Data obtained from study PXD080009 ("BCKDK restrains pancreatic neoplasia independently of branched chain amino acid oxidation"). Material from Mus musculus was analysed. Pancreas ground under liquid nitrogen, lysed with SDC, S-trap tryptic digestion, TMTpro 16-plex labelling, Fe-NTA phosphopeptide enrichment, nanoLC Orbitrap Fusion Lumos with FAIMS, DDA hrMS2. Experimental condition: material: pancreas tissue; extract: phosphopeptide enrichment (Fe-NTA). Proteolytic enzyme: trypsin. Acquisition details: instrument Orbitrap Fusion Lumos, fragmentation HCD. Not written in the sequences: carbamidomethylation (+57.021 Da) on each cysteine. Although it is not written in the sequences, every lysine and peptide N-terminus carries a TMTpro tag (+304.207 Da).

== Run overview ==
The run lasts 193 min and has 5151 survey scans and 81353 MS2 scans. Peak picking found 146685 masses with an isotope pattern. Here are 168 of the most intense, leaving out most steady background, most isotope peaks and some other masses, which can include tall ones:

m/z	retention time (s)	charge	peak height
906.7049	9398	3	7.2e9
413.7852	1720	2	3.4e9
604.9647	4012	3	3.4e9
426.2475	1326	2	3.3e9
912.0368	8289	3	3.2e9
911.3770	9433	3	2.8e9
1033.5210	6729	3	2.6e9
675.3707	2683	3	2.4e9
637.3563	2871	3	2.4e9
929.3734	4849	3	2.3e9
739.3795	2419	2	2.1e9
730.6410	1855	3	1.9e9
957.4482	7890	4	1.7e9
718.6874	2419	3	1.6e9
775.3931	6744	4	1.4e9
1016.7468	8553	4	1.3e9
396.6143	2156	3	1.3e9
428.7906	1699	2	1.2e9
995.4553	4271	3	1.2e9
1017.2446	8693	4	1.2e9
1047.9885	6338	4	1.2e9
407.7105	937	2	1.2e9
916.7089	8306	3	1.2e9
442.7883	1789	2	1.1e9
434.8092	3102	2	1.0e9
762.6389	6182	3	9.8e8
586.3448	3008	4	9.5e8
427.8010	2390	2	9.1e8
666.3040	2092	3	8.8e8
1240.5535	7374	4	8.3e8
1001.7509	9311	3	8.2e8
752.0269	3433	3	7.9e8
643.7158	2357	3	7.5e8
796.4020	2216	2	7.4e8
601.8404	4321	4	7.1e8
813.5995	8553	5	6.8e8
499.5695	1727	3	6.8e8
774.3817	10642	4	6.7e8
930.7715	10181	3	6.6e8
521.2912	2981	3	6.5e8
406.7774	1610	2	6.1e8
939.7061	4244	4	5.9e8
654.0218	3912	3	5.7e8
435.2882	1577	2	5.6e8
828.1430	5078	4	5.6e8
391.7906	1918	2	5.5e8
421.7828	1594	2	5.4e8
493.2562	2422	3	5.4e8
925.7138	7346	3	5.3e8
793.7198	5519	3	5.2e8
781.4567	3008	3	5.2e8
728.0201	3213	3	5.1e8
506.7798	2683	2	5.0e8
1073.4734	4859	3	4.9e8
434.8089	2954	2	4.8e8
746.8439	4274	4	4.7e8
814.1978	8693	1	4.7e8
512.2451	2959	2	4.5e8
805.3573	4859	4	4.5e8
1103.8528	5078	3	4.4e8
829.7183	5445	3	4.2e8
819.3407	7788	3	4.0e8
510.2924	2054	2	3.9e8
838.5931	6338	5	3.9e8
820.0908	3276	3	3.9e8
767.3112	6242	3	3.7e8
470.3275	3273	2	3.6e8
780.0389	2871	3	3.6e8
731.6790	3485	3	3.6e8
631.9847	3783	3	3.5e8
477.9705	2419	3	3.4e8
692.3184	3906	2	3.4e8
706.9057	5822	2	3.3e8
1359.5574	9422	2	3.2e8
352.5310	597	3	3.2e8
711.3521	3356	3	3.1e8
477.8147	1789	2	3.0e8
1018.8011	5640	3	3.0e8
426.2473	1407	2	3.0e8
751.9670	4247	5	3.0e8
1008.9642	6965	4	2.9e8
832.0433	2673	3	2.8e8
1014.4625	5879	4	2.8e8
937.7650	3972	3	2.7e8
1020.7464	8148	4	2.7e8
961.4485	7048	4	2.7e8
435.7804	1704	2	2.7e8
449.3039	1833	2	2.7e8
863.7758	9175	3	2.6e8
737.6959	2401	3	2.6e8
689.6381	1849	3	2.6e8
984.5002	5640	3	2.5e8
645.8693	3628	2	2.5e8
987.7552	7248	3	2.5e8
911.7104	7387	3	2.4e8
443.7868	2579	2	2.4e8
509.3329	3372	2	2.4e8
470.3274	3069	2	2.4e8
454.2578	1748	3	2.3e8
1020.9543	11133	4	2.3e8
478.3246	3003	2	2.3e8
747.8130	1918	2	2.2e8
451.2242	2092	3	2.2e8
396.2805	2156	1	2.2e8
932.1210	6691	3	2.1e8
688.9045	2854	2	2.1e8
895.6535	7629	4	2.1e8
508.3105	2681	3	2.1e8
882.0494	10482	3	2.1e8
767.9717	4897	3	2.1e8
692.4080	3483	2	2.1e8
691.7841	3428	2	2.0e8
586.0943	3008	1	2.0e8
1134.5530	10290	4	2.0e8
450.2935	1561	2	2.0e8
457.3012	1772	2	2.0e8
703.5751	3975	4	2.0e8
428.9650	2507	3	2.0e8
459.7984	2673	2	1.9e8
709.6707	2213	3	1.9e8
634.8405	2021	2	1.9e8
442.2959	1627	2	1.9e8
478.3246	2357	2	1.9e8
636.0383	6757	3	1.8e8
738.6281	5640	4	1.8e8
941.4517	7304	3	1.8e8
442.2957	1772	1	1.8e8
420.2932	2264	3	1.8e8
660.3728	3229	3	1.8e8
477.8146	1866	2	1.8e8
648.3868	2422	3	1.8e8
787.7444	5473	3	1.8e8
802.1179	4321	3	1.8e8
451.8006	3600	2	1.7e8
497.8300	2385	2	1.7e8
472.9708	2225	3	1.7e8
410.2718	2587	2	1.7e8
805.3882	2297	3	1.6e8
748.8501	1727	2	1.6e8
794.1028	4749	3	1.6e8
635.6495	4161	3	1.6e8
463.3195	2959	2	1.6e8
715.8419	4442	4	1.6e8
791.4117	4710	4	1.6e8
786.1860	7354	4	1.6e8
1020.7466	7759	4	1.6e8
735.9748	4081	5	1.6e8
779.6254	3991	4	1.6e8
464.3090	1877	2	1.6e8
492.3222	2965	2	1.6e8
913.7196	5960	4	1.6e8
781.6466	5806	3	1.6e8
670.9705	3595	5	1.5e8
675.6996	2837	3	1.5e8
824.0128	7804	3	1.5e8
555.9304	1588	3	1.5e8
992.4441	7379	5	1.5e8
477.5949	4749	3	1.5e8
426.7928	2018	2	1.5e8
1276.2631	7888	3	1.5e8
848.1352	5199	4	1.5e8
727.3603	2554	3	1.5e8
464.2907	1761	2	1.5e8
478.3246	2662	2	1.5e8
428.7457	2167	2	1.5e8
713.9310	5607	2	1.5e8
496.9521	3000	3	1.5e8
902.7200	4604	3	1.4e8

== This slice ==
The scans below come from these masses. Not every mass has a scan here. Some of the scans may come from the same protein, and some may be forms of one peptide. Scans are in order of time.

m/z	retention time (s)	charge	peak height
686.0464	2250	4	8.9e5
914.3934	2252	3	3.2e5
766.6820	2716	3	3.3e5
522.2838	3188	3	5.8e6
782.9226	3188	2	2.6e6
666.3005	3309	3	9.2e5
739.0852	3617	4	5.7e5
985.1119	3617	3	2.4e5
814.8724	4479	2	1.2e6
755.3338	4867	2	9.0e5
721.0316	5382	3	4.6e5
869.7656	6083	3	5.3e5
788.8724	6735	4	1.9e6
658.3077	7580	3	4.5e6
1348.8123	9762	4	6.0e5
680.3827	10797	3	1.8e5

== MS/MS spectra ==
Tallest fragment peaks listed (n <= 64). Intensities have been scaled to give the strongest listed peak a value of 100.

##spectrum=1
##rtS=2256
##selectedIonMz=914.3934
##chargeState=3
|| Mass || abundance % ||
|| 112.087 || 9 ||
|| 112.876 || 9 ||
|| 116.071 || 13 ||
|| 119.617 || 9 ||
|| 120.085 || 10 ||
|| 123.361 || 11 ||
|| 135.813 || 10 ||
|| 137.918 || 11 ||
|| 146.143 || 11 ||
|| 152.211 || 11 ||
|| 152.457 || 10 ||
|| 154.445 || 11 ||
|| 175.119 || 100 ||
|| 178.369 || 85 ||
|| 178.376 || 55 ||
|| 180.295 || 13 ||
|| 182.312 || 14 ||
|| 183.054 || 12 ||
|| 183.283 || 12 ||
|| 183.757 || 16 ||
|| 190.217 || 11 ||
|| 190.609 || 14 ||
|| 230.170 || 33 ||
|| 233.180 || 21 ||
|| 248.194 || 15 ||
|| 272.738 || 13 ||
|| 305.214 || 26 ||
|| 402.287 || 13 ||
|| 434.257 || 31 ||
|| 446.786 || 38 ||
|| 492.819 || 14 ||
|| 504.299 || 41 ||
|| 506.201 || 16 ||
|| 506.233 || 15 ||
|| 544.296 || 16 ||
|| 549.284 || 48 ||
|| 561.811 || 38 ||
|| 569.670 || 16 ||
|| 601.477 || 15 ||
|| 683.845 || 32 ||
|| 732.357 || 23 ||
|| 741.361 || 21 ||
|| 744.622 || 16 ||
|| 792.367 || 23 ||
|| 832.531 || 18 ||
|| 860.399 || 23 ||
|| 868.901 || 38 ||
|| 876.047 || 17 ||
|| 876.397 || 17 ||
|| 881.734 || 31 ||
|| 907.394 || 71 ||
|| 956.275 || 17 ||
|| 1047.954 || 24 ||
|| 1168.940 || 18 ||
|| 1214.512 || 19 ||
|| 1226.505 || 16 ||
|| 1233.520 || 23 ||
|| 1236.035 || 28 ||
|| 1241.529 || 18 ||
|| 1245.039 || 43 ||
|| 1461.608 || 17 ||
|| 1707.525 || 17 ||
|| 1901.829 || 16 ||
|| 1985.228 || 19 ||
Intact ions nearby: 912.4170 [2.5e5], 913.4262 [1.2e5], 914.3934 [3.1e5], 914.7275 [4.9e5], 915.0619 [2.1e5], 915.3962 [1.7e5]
Assignment: EDENDAS(ph)DDEDDDEKRR (0.99)
Protein: PAX3- and PAX7-binding protein 1 (Paxbp1, P58501)
Peaks accounted for: y1 (175.119), y4^2+ (446.786), y5^2+ (504.299), y6^2+ (561.811), y8^2+ (683.845), y9^2+ (741.361), b1 (434.257), b2 (549.284), b4 (792.367), b5 (907.394), y9-H2O^2+ (732.357), y12-H3PO4^2+ (868.901), y15-H3PO4^2+ (1047.954), p-H3PO4^3+ (881.734), imm(R-NH3) (112.087), cleaved tag (305.214)

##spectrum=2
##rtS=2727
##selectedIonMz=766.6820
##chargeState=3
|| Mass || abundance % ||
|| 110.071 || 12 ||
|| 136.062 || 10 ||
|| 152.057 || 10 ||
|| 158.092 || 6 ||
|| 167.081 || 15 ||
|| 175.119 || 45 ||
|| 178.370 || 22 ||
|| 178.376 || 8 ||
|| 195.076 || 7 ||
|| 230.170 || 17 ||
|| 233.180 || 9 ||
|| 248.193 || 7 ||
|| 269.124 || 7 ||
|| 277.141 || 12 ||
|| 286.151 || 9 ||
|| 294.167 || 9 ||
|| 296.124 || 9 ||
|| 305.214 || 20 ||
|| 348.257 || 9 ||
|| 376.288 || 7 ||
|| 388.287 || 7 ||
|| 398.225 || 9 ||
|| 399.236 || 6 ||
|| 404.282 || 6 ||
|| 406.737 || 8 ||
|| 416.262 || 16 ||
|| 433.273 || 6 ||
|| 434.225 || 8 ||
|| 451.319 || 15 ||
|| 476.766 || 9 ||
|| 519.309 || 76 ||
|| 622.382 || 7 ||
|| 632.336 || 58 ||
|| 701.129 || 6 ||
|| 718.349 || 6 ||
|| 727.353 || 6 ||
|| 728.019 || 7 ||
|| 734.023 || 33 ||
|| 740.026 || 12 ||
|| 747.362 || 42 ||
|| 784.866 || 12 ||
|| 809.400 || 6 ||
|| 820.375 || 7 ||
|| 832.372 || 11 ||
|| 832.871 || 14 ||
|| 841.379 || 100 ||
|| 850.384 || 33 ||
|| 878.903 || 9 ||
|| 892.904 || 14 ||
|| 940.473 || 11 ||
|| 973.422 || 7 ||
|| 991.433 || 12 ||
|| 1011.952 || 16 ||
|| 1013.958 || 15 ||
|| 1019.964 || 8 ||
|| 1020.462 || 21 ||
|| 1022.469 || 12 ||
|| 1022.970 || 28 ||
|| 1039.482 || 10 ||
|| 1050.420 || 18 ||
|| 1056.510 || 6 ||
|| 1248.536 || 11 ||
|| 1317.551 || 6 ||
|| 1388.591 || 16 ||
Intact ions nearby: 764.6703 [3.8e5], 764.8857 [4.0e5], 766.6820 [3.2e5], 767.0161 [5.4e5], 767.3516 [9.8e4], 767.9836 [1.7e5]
Assignment: VDHRAS(ph)GAEEDDSELQR (0.99)
Protein: Nuclear cap-binding protein subunit 3 (Ncbp3, Q8BZR9)
Peaks accounted for: y1 (175.119), y3 (416.262), y5 (632.336), y6 (747.362), y8 (991.433), y11 (1248.536), b1 (404.282), b2 (519.309), b4^2+ (406.737), y1-NH3 (158.092), y2-NH3 (286.151), y3-NH3 (399.236), y8-H2O (973.422), y12-H3PO4 (1317.551), y13-H3PO4 (1388.591), y15-H3PO4^2+ (841.379), b4-NH3^2+ (398.225), b6-H3PO4^2+ (476.766), b11-H3PO4^2+ (727.353), b12-H3PO4^2+ (784.866), b14-H3PO4^2+ (892.904), a1 (376.288), p-H3PO4^3+ (734.023), internal HR (294.167), imm(H) (110.071), cleaved tag (305.214)

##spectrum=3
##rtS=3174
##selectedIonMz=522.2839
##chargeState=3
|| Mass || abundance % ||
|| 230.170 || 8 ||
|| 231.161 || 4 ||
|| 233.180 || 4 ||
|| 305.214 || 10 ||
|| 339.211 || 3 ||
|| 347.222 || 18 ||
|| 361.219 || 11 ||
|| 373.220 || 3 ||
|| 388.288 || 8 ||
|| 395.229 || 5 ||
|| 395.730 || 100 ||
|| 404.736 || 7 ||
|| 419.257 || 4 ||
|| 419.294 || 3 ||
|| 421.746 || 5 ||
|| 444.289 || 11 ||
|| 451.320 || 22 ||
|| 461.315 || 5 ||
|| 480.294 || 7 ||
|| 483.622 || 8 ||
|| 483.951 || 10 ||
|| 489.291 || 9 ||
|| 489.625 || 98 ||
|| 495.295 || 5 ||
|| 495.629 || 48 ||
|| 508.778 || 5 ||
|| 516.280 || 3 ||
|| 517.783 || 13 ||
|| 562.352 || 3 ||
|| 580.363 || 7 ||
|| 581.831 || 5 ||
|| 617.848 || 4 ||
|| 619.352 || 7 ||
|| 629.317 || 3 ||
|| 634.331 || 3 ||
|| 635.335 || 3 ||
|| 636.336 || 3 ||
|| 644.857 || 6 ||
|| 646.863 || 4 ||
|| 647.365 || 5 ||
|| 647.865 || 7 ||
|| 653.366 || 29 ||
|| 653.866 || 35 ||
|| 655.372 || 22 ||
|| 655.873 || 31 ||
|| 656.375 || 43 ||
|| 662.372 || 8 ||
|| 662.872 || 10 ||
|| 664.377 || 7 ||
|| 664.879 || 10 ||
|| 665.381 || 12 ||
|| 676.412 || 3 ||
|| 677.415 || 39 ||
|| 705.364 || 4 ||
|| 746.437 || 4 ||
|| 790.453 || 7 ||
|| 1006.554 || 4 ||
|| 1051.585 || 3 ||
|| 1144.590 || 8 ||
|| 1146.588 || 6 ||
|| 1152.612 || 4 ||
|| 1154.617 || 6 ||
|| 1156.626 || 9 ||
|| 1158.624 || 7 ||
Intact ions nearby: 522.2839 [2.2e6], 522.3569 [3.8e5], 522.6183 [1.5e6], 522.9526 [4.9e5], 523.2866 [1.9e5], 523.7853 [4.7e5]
Assignment: RPYS(ph)PEK (0.98)
Protein: Nuclear cap-binding protein subunit 3 (Ncbp3, Q8BZR9)
Peaks accounted for: y1 (451.320), y2 (580.363), y3 (677.415), y3^2+ (339.211), b1 (461.315), b1^2+ (231.161), b3^2+ (361.219), y2-H2O (562.352), y4-H3PO4 (746.437), y6-H3PO4 (1006.554), b4-H3PO4 (790.453), b4-H3PO4^2+ (395.730), b6-H3PO4^2+ (508.778), p-H3PO4^3+ (489.625), p-H2O^3+ (516.280), cleaved tag (305.214)

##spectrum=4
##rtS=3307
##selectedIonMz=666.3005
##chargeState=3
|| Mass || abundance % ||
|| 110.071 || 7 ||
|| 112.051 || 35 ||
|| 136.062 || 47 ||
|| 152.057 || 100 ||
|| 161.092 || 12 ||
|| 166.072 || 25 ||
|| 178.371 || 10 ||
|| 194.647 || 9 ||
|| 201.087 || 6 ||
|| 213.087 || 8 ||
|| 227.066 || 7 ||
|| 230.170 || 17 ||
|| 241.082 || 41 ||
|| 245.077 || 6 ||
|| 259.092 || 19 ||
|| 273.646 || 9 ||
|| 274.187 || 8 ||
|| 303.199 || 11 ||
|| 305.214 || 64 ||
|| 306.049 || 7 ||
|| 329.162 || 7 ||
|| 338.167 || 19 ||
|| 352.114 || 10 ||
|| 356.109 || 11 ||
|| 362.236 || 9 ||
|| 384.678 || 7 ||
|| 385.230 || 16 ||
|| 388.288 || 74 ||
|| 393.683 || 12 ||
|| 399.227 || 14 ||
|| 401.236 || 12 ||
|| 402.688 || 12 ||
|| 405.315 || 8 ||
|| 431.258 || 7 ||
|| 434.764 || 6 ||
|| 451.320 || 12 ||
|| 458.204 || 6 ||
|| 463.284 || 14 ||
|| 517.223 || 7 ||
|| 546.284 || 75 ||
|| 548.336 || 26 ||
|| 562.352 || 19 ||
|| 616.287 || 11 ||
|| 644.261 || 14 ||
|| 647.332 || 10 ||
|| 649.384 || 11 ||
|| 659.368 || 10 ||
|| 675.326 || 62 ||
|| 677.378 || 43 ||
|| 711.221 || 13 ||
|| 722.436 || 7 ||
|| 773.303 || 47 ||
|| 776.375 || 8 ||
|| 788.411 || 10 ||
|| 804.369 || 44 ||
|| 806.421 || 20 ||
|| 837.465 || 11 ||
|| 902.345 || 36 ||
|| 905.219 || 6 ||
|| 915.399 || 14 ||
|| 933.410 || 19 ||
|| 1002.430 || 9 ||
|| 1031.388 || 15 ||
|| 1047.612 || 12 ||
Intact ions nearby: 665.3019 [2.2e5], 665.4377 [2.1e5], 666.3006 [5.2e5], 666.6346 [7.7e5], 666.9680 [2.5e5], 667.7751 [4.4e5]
Assignment: AIS(ph)GDLT(ph)AEEELER (0.60) / none of these (0.40)
Protein: Voltage-dependent L-type calcium channel subunit alpha-1S (Cacna1s, Q02789), if the peptide is right
Peaks accounted for: y4 (546.284), y4^2+ (273.646), y5 (675.326), y5^2+ (338.167), y6 (804.369), y6^2+ (402.688), y5-H2O^2+ (329.162), y6-H2O^2+ (393.683), cleaved tag (305.214)

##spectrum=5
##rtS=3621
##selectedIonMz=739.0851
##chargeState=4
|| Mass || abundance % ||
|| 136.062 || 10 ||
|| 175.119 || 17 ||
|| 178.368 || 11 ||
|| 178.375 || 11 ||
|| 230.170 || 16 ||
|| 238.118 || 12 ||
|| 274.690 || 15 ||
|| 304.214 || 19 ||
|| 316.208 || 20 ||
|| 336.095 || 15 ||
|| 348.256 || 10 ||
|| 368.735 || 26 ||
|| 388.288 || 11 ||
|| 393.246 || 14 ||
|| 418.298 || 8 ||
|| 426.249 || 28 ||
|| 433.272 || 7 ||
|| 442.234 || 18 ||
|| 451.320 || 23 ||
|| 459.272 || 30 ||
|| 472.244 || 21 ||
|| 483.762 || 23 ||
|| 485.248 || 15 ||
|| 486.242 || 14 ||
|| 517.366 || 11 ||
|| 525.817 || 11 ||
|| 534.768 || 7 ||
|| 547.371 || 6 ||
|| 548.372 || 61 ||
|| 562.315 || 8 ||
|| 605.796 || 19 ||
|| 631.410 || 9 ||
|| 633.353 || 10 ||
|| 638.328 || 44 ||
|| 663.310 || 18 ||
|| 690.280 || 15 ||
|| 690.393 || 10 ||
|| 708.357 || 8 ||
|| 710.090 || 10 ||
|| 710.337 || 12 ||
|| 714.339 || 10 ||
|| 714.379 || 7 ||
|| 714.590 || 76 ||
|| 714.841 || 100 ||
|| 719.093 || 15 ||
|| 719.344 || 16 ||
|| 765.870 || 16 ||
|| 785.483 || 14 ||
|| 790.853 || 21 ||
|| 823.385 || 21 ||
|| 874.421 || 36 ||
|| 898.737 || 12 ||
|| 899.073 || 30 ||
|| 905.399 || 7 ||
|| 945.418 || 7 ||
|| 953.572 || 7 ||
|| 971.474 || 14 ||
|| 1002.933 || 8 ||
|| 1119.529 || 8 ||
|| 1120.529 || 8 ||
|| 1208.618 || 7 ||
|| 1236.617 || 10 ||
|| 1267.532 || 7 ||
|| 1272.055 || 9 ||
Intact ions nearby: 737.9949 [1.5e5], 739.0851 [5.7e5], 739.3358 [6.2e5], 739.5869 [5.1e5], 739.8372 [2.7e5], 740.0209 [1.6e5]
Assignment: LVREDENDAS(ph)DDEDDDEKR (0.99)
Protein: PAX3- and PAX7-binding protein 1 (Paxbp1, P58501)
Peaks accounted for: y1 (175.119), y2^2+ (304.214), y3^2+ (368.735), y4^2+ (426.249), y5^2+ (483.762), y7^2+ (605.796), y8^2+ (663.310), b1 (418.298), b2 (517.366), b5^2+ (459.272), b8^2+ (638.328), y11-H3PO4^2+ (790.853), b4-NH3 (785.483), b4-NH3^2+ (393.246), b10-H3PO4^2+ (708.357), b11-H3PO4^2+ (765.870), b12-H3PO4^2+ (823.385), b14-H3PO4^2+ (945.418), b15-H3PO4^2+ (1002.933), p-H3PO4^4+ (714.590), p-H3PO4^4+ M+1 (714.841)

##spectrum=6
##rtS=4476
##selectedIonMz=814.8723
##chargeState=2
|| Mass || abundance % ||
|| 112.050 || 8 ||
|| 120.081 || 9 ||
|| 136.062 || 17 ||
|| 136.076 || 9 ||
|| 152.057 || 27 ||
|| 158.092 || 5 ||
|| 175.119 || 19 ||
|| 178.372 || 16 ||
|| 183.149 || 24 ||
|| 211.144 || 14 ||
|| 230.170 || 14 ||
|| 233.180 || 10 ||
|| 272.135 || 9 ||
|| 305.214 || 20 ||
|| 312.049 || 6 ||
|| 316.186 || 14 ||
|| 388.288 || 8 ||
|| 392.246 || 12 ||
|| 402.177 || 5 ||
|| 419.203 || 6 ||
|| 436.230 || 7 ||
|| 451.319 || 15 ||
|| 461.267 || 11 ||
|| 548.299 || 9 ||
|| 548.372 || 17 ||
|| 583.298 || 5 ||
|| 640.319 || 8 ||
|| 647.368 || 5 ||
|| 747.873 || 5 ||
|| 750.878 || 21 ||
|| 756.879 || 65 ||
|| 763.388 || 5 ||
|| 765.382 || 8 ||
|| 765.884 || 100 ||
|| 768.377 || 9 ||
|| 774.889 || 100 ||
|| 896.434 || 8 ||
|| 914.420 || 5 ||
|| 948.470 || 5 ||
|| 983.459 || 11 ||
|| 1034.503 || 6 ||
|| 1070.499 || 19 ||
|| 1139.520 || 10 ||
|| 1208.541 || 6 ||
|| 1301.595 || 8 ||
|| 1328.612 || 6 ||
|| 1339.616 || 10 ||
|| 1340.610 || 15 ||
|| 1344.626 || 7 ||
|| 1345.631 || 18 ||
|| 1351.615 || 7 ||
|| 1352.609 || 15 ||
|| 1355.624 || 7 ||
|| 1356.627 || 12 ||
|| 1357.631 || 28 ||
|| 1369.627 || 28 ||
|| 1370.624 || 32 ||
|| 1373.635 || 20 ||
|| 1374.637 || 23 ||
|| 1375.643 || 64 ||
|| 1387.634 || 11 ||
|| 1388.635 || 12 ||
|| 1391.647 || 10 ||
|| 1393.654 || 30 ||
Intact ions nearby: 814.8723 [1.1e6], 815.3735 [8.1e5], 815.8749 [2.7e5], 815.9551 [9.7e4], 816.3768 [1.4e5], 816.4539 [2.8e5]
Assignment: SS(ph)SSQQGFFNR (0.95)
Protein: Protein FAM241B (Fam241b, Q9D882)
Peaks accounted for: y1 (175.119), y3 (436.230), y4 (583.298), y5 (640.319), y6 (768.377), y7 (896.434), y8 (983.459), y9 (1070.499), b1 (392.246), y1-NH3 (158.092), y2-NH3 (272.135), y3-NH3 (419.203), y10-H3PO4 (1139.520), b2-H3PO4 (461.267), b3-H3PO4 (548.299), b5-H3PO4 (763.388), b7-H3PO4 (948.470), p-H3PO4^2+ (765.884), imm(F) (120.081), cleaved tag (305.214)

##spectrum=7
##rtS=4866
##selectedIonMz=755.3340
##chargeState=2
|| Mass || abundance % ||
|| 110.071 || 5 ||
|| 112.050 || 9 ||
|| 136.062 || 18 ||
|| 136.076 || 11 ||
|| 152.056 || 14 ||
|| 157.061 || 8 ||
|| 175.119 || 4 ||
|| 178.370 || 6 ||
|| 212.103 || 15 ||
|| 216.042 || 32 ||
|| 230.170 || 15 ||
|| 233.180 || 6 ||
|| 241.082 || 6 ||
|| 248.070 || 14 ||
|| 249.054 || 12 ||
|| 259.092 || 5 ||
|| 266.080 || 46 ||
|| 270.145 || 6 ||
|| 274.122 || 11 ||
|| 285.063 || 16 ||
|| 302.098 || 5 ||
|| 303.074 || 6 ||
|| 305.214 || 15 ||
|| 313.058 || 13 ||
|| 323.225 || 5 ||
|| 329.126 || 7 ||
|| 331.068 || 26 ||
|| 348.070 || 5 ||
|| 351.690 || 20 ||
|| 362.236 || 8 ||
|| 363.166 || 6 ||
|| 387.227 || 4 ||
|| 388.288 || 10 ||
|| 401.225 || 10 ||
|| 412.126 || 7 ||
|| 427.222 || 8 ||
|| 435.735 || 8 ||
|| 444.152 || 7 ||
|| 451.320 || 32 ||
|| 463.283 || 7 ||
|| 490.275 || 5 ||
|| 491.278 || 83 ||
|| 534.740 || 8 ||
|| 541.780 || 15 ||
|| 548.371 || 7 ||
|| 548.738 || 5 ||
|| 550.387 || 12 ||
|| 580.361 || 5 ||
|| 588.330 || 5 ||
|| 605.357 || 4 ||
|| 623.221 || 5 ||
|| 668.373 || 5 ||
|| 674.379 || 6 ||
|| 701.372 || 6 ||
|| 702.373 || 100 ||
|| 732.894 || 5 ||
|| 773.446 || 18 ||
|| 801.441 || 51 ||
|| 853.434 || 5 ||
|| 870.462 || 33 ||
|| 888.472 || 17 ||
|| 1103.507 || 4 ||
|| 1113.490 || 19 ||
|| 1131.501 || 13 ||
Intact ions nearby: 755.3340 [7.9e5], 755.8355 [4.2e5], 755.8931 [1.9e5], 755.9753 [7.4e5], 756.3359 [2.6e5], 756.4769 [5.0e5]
Assignment: GEPNVSY(ph)ICS (0.90) / GEPNVS(ph)YICS (0.10)
Protein: Glycogen synthase kinase-3 alpha (Gsk3a, Q2NL51) (or a close relative)
Peaks accounted for (best match): y2 (266.080), b1 (362.236), b2 (491.278), b3 (588.330), b4 (702.373), b5 (801.441), b6 (888.472), b7 (1131.501), y2-H2O (248.070), b6-H2O (870.462), b7-H2O (1113.490), a2 (463.283), a4 (674.379), a5 (773.446), a7 (1103.507), internal PN (212.103), internal IC (274.122), internal SY(ph)-CO (303.074), internal SY(ph)-H2O (313.058), internal SY(ph) (331.068), internal SY(ph)I (444.152), imm(Y) (136.076), imm(Y(ph)) (216.042), cleaved tag (305.214)

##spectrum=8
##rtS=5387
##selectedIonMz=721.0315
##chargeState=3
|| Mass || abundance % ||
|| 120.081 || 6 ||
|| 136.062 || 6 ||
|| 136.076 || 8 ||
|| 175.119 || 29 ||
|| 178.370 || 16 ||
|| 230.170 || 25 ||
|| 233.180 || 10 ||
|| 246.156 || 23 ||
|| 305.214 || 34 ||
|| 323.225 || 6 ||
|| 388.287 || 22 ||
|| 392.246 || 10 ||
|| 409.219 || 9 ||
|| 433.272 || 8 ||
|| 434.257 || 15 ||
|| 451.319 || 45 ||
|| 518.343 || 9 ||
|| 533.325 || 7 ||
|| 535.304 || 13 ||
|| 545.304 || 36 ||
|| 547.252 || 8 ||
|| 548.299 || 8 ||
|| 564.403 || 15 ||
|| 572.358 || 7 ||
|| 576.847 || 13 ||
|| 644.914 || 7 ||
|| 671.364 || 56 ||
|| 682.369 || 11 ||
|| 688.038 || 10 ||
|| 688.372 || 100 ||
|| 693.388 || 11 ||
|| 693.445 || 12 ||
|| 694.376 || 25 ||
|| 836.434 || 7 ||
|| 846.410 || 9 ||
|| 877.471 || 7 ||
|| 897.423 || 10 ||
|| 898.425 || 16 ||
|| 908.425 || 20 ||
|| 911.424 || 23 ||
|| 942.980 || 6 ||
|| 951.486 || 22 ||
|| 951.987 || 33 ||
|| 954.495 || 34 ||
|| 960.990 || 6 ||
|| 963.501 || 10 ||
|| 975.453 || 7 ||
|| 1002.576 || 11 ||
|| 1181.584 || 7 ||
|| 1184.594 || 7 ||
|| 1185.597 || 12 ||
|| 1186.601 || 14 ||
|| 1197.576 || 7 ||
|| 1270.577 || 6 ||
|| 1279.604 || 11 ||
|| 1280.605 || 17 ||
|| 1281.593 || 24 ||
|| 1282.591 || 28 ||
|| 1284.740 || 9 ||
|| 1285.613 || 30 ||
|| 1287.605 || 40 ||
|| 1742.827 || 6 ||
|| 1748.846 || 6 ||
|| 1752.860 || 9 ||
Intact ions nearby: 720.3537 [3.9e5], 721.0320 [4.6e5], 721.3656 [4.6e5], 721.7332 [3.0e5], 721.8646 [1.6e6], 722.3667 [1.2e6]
Assignment: SAS(ph)TSKPEFEFSR (0.20) / SASTS(ph)KPEFEFSR (0.15) / SAST(ph)SKPEFEFSR (0.10) / none of these (0.55)
Protein: Selenocysteine insertion sequence-binding protein 2 (Secisbp2, Q3U1C4), if the peptide is right
Peaks accounted for (best match): y1 (175.119), y3 (409.219), y7 (911.424), b1 (392.246), b10 (1752.860), y12-H3PO4^2+ (836.434), b6-H3PO4^2+ (576.847), p-H3PO4^3+ (688.372), imm(F) (120.081), cleaved tag (305.214)
Likely also present: YEWDVAEAR (2+, m/z 721.86): y2 (246.156), y5 (545.304), y7 (846.410), b4 (898.425), y8 (975.453), b7 (1197.576)

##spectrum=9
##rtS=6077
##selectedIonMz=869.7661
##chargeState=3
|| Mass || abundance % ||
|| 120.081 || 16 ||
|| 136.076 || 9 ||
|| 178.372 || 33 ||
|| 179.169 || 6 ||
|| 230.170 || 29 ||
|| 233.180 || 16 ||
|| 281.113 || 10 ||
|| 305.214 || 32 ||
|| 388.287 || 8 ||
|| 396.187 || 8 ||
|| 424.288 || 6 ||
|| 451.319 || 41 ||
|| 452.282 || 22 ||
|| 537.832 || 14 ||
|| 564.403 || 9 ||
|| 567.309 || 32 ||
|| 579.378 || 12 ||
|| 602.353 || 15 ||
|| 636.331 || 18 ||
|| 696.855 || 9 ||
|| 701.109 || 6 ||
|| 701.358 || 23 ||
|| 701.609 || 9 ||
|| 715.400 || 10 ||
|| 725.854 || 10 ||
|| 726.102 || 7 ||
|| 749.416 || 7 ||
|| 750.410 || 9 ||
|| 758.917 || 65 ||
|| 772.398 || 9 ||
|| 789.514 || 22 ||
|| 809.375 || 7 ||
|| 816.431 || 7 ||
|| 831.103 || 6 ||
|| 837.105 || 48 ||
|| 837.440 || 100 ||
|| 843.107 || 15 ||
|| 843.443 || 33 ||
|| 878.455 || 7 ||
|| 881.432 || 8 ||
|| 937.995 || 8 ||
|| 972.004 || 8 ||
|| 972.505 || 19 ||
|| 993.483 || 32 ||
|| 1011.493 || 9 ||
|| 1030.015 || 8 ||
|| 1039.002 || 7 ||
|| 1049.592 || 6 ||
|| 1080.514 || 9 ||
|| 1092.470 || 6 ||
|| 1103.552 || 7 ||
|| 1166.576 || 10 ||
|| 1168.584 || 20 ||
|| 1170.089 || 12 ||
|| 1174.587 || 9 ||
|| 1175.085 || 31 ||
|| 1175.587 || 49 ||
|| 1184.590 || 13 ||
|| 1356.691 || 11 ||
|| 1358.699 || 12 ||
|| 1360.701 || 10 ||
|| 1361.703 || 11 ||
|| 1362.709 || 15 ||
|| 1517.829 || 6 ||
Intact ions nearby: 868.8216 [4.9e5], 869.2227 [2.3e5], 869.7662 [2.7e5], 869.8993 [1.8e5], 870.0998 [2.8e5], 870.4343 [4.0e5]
Assignment: FDS(ph)LEDSPEEREPLQK (0.99)
Protein: Succinate dehydrogenase assembly factor 4, mitochondrial (Sdhaf4, Q8BTE0)
Peaks accounted for: y1 (451.319), y2 (579.378), y4 (789.514), y6^2+ (537.832), y7^2+ (602.353), y9^2+ (715.400), y10^2+ (758.917), y11^2+ (816.431), b1 (452.282), b2 (567.309), y10-NH3^2+ (750.410), y14-H3PO4^2+ (972.004), b3-H3PO4 (636.331), b4-H3PO4 (749.416), b5-H3PO4 (878.455), b6-H3PO4 (993.483), b7-H3PO4 (1080.514), a1 (424.288), p-H3PO4^3+ (837.105), imm(F) (120.081), cleaved tag (305.214), p-H3PO4^3+ M+1 (837.440)

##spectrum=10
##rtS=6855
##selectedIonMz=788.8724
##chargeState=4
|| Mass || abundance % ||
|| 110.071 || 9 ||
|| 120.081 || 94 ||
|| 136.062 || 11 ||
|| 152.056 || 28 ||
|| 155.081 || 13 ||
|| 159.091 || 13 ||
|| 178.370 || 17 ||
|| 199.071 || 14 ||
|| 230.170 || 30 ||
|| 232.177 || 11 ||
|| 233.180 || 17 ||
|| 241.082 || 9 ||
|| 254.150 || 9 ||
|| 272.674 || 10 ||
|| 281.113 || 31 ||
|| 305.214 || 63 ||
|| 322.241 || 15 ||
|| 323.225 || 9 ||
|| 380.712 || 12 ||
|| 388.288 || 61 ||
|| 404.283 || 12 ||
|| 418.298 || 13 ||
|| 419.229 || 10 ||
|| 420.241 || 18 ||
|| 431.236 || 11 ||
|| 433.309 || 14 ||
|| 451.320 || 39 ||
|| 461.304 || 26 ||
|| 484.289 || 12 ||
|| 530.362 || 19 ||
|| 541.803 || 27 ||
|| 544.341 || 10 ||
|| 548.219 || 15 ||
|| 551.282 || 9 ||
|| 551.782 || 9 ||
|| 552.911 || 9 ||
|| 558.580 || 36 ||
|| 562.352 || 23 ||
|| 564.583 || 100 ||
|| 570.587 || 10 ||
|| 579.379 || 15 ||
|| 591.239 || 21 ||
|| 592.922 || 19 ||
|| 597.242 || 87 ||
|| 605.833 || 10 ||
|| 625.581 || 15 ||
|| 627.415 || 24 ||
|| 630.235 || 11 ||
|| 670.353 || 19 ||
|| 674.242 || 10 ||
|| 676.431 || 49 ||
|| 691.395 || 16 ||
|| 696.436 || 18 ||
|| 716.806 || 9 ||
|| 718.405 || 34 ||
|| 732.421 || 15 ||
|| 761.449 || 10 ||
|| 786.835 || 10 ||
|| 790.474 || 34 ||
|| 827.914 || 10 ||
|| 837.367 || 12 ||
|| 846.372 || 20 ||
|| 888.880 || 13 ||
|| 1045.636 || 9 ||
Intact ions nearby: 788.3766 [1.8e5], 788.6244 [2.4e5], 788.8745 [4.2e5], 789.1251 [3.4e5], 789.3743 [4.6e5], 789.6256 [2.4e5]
Assignment: unknown

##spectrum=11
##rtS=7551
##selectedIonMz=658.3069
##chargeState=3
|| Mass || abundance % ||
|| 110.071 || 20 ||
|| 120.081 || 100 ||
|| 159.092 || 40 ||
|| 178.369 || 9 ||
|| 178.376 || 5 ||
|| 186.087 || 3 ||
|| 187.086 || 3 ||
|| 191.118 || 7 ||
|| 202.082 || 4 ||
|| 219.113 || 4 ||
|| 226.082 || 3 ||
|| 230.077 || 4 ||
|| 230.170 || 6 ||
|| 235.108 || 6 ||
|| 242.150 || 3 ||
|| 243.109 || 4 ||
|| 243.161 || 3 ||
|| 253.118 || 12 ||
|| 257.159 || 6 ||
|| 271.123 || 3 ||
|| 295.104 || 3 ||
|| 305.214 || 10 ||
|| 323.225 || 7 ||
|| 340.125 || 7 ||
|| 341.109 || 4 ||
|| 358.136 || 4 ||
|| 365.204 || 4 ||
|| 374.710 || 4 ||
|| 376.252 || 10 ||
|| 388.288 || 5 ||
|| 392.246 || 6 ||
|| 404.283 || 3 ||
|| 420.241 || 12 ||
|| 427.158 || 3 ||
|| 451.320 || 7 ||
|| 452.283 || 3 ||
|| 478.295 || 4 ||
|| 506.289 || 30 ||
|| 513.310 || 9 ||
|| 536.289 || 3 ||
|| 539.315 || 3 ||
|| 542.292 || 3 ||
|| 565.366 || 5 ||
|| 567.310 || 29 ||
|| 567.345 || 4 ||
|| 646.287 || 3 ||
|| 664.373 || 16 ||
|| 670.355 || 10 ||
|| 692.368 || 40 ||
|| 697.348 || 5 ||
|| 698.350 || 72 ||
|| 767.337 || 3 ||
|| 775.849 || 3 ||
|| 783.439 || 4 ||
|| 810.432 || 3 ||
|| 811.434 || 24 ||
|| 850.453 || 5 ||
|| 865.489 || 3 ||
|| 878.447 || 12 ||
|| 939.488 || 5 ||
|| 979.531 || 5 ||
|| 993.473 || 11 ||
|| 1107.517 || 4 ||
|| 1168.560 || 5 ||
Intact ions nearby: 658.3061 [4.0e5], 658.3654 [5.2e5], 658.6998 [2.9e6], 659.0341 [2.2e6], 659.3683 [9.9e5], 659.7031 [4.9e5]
Assignment: unassigned

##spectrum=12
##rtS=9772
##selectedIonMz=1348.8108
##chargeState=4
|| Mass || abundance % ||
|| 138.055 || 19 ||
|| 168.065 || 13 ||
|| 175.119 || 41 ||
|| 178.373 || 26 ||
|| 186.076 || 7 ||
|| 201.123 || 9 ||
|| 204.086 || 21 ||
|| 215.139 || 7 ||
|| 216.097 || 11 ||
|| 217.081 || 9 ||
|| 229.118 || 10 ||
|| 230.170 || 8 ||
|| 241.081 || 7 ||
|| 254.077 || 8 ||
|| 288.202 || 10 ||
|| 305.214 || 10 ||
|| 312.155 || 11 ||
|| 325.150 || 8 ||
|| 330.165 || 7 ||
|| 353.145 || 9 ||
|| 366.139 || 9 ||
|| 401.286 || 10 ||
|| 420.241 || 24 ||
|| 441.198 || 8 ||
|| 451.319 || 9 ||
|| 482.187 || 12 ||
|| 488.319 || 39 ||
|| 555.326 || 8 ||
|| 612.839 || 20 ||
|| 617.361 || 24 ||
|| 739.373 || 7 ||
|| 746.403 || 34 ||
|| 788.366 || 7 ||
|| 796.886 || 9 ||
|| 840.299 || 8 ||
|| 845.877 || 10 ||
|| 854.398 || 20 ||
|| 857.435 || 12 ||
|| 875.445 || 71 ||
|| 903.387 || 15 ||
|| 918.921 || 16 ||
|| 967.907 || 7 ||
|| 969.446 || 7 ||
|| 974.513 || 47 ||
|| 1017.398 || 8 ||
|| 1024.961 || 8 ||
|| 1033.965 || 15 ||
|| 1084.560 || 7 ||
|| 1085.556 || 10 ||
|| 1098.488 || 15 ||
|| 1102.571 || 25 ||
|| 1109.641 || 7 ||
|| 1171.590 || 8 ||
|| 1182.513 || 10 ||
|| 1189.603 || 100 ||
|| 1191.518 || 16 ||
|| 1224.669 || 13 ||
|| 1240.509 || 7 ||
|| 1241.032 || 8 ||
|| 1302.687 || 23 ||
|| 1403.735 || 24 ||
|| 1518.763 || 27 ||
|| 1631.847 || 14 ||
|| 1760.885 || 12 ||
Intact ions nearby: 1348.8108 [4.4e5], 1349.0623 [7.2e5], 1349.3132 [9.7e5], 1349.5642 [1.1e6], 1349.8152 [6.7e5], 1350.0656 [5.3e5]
Assignment: DKQEDS(ph)S(ph)DDDETEEGEVEDENSS(ph)DVELDTLSQVEEESLLR (0.45) / DKQEDS(ph)S(ph)DDDETEEGEVEDENS(ph)SDVELDTLSQVEEESLLR (0.45)
Protein: Nuclear cap-binding protein subunit 3 (Ncbp3, Q8BZR9)
Peaks accounted for (best match): y1 (175.119), y2 (288.202), y3 (401.286), y4 (488.319), y5 (617.361), y6 (746.403), y7 (875.445), y8 (974.513), y9 (1102.571), y10 (1189.603), y11 (1302.687), y12 (1403.735), y13 (1518.763), y14 (1631.847), y15 (1760.885), b1 (420.241), b4 (1109.641), b4^2+ (555.326), b5 (1224.669), b5^2+ (612.839), y7-H2O (857.435), y9-H2O (1084.560), y10-H2O (1171.590), b8-H3PO4^2+ (788.366), b9-H3PO4^2+ (845.877), b10-H3PO4^2+ (903.387), b11-H3PO4^2+ (967.907), b16-H3PO4^2+ (1240.509), internal LS (201.123), internal TL (215.139), internal SQ (216.097), internal DT (217.081), internal EV (229.118), internal LDT-H2O (312.155), internal LDT (330.165), cleaved tag (305.214), y9-H2O M+1 (1085.556)

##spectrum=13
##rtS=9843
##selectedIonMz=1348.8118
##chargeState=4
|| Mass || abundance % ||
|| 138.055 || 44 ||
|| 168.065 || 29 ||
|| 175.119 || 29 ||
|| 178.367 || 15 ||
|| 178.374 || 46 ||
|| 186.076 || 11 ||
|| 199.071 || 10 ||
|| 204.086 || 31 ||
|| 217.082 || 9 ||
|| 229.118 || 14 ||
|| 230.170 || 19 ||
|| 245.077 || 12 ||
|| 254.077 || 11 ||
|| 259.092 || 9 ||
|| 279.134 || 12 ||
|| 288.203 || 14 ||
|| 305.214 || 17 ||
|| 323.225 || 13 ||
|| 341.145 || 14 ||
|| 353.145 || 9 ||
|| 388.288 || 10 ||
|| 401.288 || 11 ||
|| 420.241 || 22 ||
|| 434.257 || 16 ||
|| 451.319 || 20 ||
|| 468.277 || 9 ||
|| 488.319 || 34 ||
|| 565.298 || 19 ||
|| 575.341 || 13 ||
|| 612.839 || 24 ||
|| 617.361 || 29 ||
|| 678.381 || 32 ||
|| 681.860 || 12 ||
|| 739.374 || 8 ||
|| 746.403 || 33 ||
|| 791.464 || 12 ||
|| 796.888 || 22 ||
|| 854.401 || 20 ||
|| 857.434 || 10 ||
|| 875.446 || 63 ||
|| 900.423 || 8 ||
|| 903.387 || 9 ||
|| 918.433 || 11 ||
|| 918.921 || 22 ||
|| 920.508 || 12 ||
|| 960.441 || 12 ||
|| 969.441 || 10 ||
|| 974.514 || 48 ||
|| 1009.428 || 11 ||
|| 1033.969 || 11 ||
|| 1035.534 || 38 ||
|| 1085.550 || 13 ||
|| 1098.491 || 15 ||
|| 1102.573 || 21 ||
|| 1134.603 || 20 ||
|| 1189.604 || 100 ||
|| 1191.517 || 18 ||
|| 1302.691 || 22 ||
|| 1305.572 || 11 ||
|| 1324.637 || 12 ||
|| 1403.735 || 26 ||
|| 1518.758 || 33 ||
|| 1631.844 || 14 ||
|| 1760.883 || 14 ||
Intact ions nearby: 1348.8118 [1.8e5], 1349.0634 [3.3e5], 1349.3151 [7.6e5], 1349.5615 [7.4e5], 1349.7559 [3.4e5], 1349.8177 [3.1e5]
Assignment: DKQEDS(ph)S(ph)DDDETEEGEVEDENSS(ph)DVELDTLSQVEEESLLR (0.30) / DKQEDS(ph)S(ph)DDDETEEGEVEDENS(ph)SDVELDTLSQVEEESLLR (0.30) / DKQEDS(ph)S(ph)DDDET(ph)EEGEVEDENSSDVELDTLSQVEEESLLR (0.10) / none of these (0.30)
Protein: Nuclear cap-binding protein subunit 3 (Ncbp3, Q8BZR9), if the peptide is right
Peaks accounted for (best match): y1 (175.119), y2 (288.203), y3 (401.288), y4 (488.319), y5 (617.361), y6 (746.403), y7 (875.446), y8 (974.514), y9 (1102.573), y10 (1189.604), y11 (1302.691), y12 (1403.735), y13 (1518.758), y14 (1631.844), y15 (1760.883), b1 (420.241), b5^2+ (612.839), y7-H2O (857.434), y9-NH3 (1085.550), b10-H3PO4^2+ (903.387), internal DT-H2O (199.071), internal DT (217.082), internal EV (229.118), internal ED (245.077), internal EE (259.092), cleaved tag (305.214)

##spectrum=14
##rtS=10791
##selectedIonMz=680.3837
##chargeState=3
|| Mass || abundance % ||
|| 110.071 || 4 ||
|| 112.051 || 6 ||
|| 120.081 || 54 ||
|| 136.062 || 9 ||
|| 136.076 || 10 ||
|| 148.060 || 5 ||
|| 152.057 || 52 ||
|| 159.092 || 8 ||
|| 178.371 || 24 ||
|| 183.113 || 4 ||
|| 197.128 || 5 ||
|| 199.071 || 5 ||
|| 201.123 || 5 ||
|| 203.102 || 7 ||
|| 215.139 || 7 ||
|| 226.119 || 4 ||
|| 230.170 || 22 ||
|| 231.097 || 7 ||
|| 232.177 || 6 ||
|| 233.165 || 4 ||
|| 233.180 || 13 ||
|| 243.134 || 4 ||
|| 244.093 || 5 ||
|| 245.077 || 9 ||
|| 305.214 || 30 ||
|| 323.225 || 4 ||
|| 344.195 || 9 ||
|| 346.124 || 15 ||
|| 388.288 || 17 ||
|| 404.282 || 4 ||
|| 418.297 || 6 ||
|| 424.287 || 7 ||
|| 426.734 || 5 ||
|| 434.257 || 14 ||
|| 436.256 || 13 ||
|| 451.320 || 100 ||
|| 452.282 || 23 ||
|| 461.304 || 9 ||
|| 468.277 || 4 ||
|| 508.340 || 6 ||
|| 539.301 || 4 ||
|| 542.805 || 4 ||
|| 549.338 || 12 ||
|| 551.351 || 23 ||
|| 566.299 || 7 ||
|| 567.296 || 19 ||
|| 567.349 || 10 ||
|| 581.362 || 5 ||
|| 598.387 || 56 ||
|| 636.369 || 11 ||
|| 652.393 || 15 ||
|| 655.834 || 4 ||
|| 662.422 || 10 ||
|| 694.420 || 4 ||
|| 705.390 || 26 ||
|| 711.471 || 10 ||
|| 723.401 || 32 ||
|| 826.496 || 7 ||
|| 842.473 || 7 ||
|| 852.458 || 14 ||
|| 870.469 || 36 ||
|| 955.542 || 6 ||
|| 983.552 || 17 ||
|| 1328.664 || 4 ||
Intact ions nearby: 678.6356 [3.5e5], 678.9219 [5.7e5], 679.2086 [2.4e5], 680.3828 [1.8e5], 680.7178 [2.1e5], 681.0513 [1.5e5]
Assignment: MLSSFLTEDLFK (0.99)
Protein: Aminopeptidase N (Anpep, P97449)
Peaks accounted for: y1 (451.320), y2 (598.387), y3 (711.471), y4 (826.496), y5 (955.542), b1 (436.256), b2 (549.338), b3 (636.369), b4 (723.401), b5 (870.469), b6 (983.552), b9 (1328.664), y2-NH3 (581.362), b4-H2O (705.390), b5-H2O (852.458), a5 (842.473), internal LS-H2O (183.113), internal LT-H2O (197.128), internal LS (201.123), internal TE-CO (203.102), internal LT (215.139), internal TE (231.097), internal ED (245.077), internal TED (346.124), imm(F) (120.081), cleaved tag (305.214)

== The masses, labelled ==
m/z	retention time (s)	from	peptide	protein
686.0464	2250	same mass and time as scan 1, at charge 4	EDENDAS(ph)DDEDDDEKRR	Paxbp1
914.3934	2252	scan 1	EDENDAS(ph)DDEDDDEKRR	Paxbp1
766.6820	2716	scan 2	VDHRAS(ph)GAEEDDSELQR	Ncbp3
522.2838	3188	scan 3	RPYS(ph)PEK	Ncbp3
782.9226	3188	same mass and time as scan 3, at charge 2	RPYS(ph)PEK	Ncbp3
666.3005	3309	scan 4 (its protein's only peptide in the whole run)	AIS(ph)GDLT(ph)AEEELER (uncertain)	Cacna1s, if the peptide is right (rests on one peptide)
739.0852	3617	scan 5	LVREDENDAS(ph)DDEDDDEKR	Paxbp1
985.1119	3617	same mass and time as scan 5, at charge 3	LVREDENDAS(ph)DDEDDDEKR	Paxbp1
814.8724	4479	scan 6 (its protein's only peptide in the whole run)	SS(ph)SSQQGFFNR	Fam241b (rests on one peptide)
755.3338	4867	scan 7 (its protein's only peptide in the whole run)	GEPNVSY(ph)ICS (site uncertain)	Gsk3a (or a close relative) (rests on one peptide)
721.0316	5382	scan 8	SAS(ph)TSKPEFEFSR (only a guess)	Secisbp2, if the peptide is right
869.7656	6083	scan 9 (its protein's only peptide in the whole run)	FDS(ph)LEDSPEEREPLQK	Sdhaf4 (rests on one peptide)
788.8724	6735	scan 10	unknown	-
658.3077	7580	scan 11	unknown	-
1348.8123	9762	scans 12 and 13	DKQEDS(ph)S(ph)DDDETEEGEVEDENSS(ph)DVELDTLSQVEEESLLR (site uncertain)	Ncbp3
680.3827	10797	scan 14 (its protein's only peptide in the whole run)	MLSSFLTEDLFK	Anpep (rests on one peptide)

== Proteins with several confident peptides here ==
- Scans 1 and 5: 2 peptides of PAX3- and PAX7-binding protein 1 (Paxbp1, P58501). These scans cover residues 255-274 of its 919 residues.
- Scans 2, 3 and 12: 3 peptides of Nuclear cap-binding protein subunit 3 (Ncbp3, Q8BZR9). These scans cover residues 204-243, 492-498 and 558-574 of its 615 residues. Scan 13 may belong here too.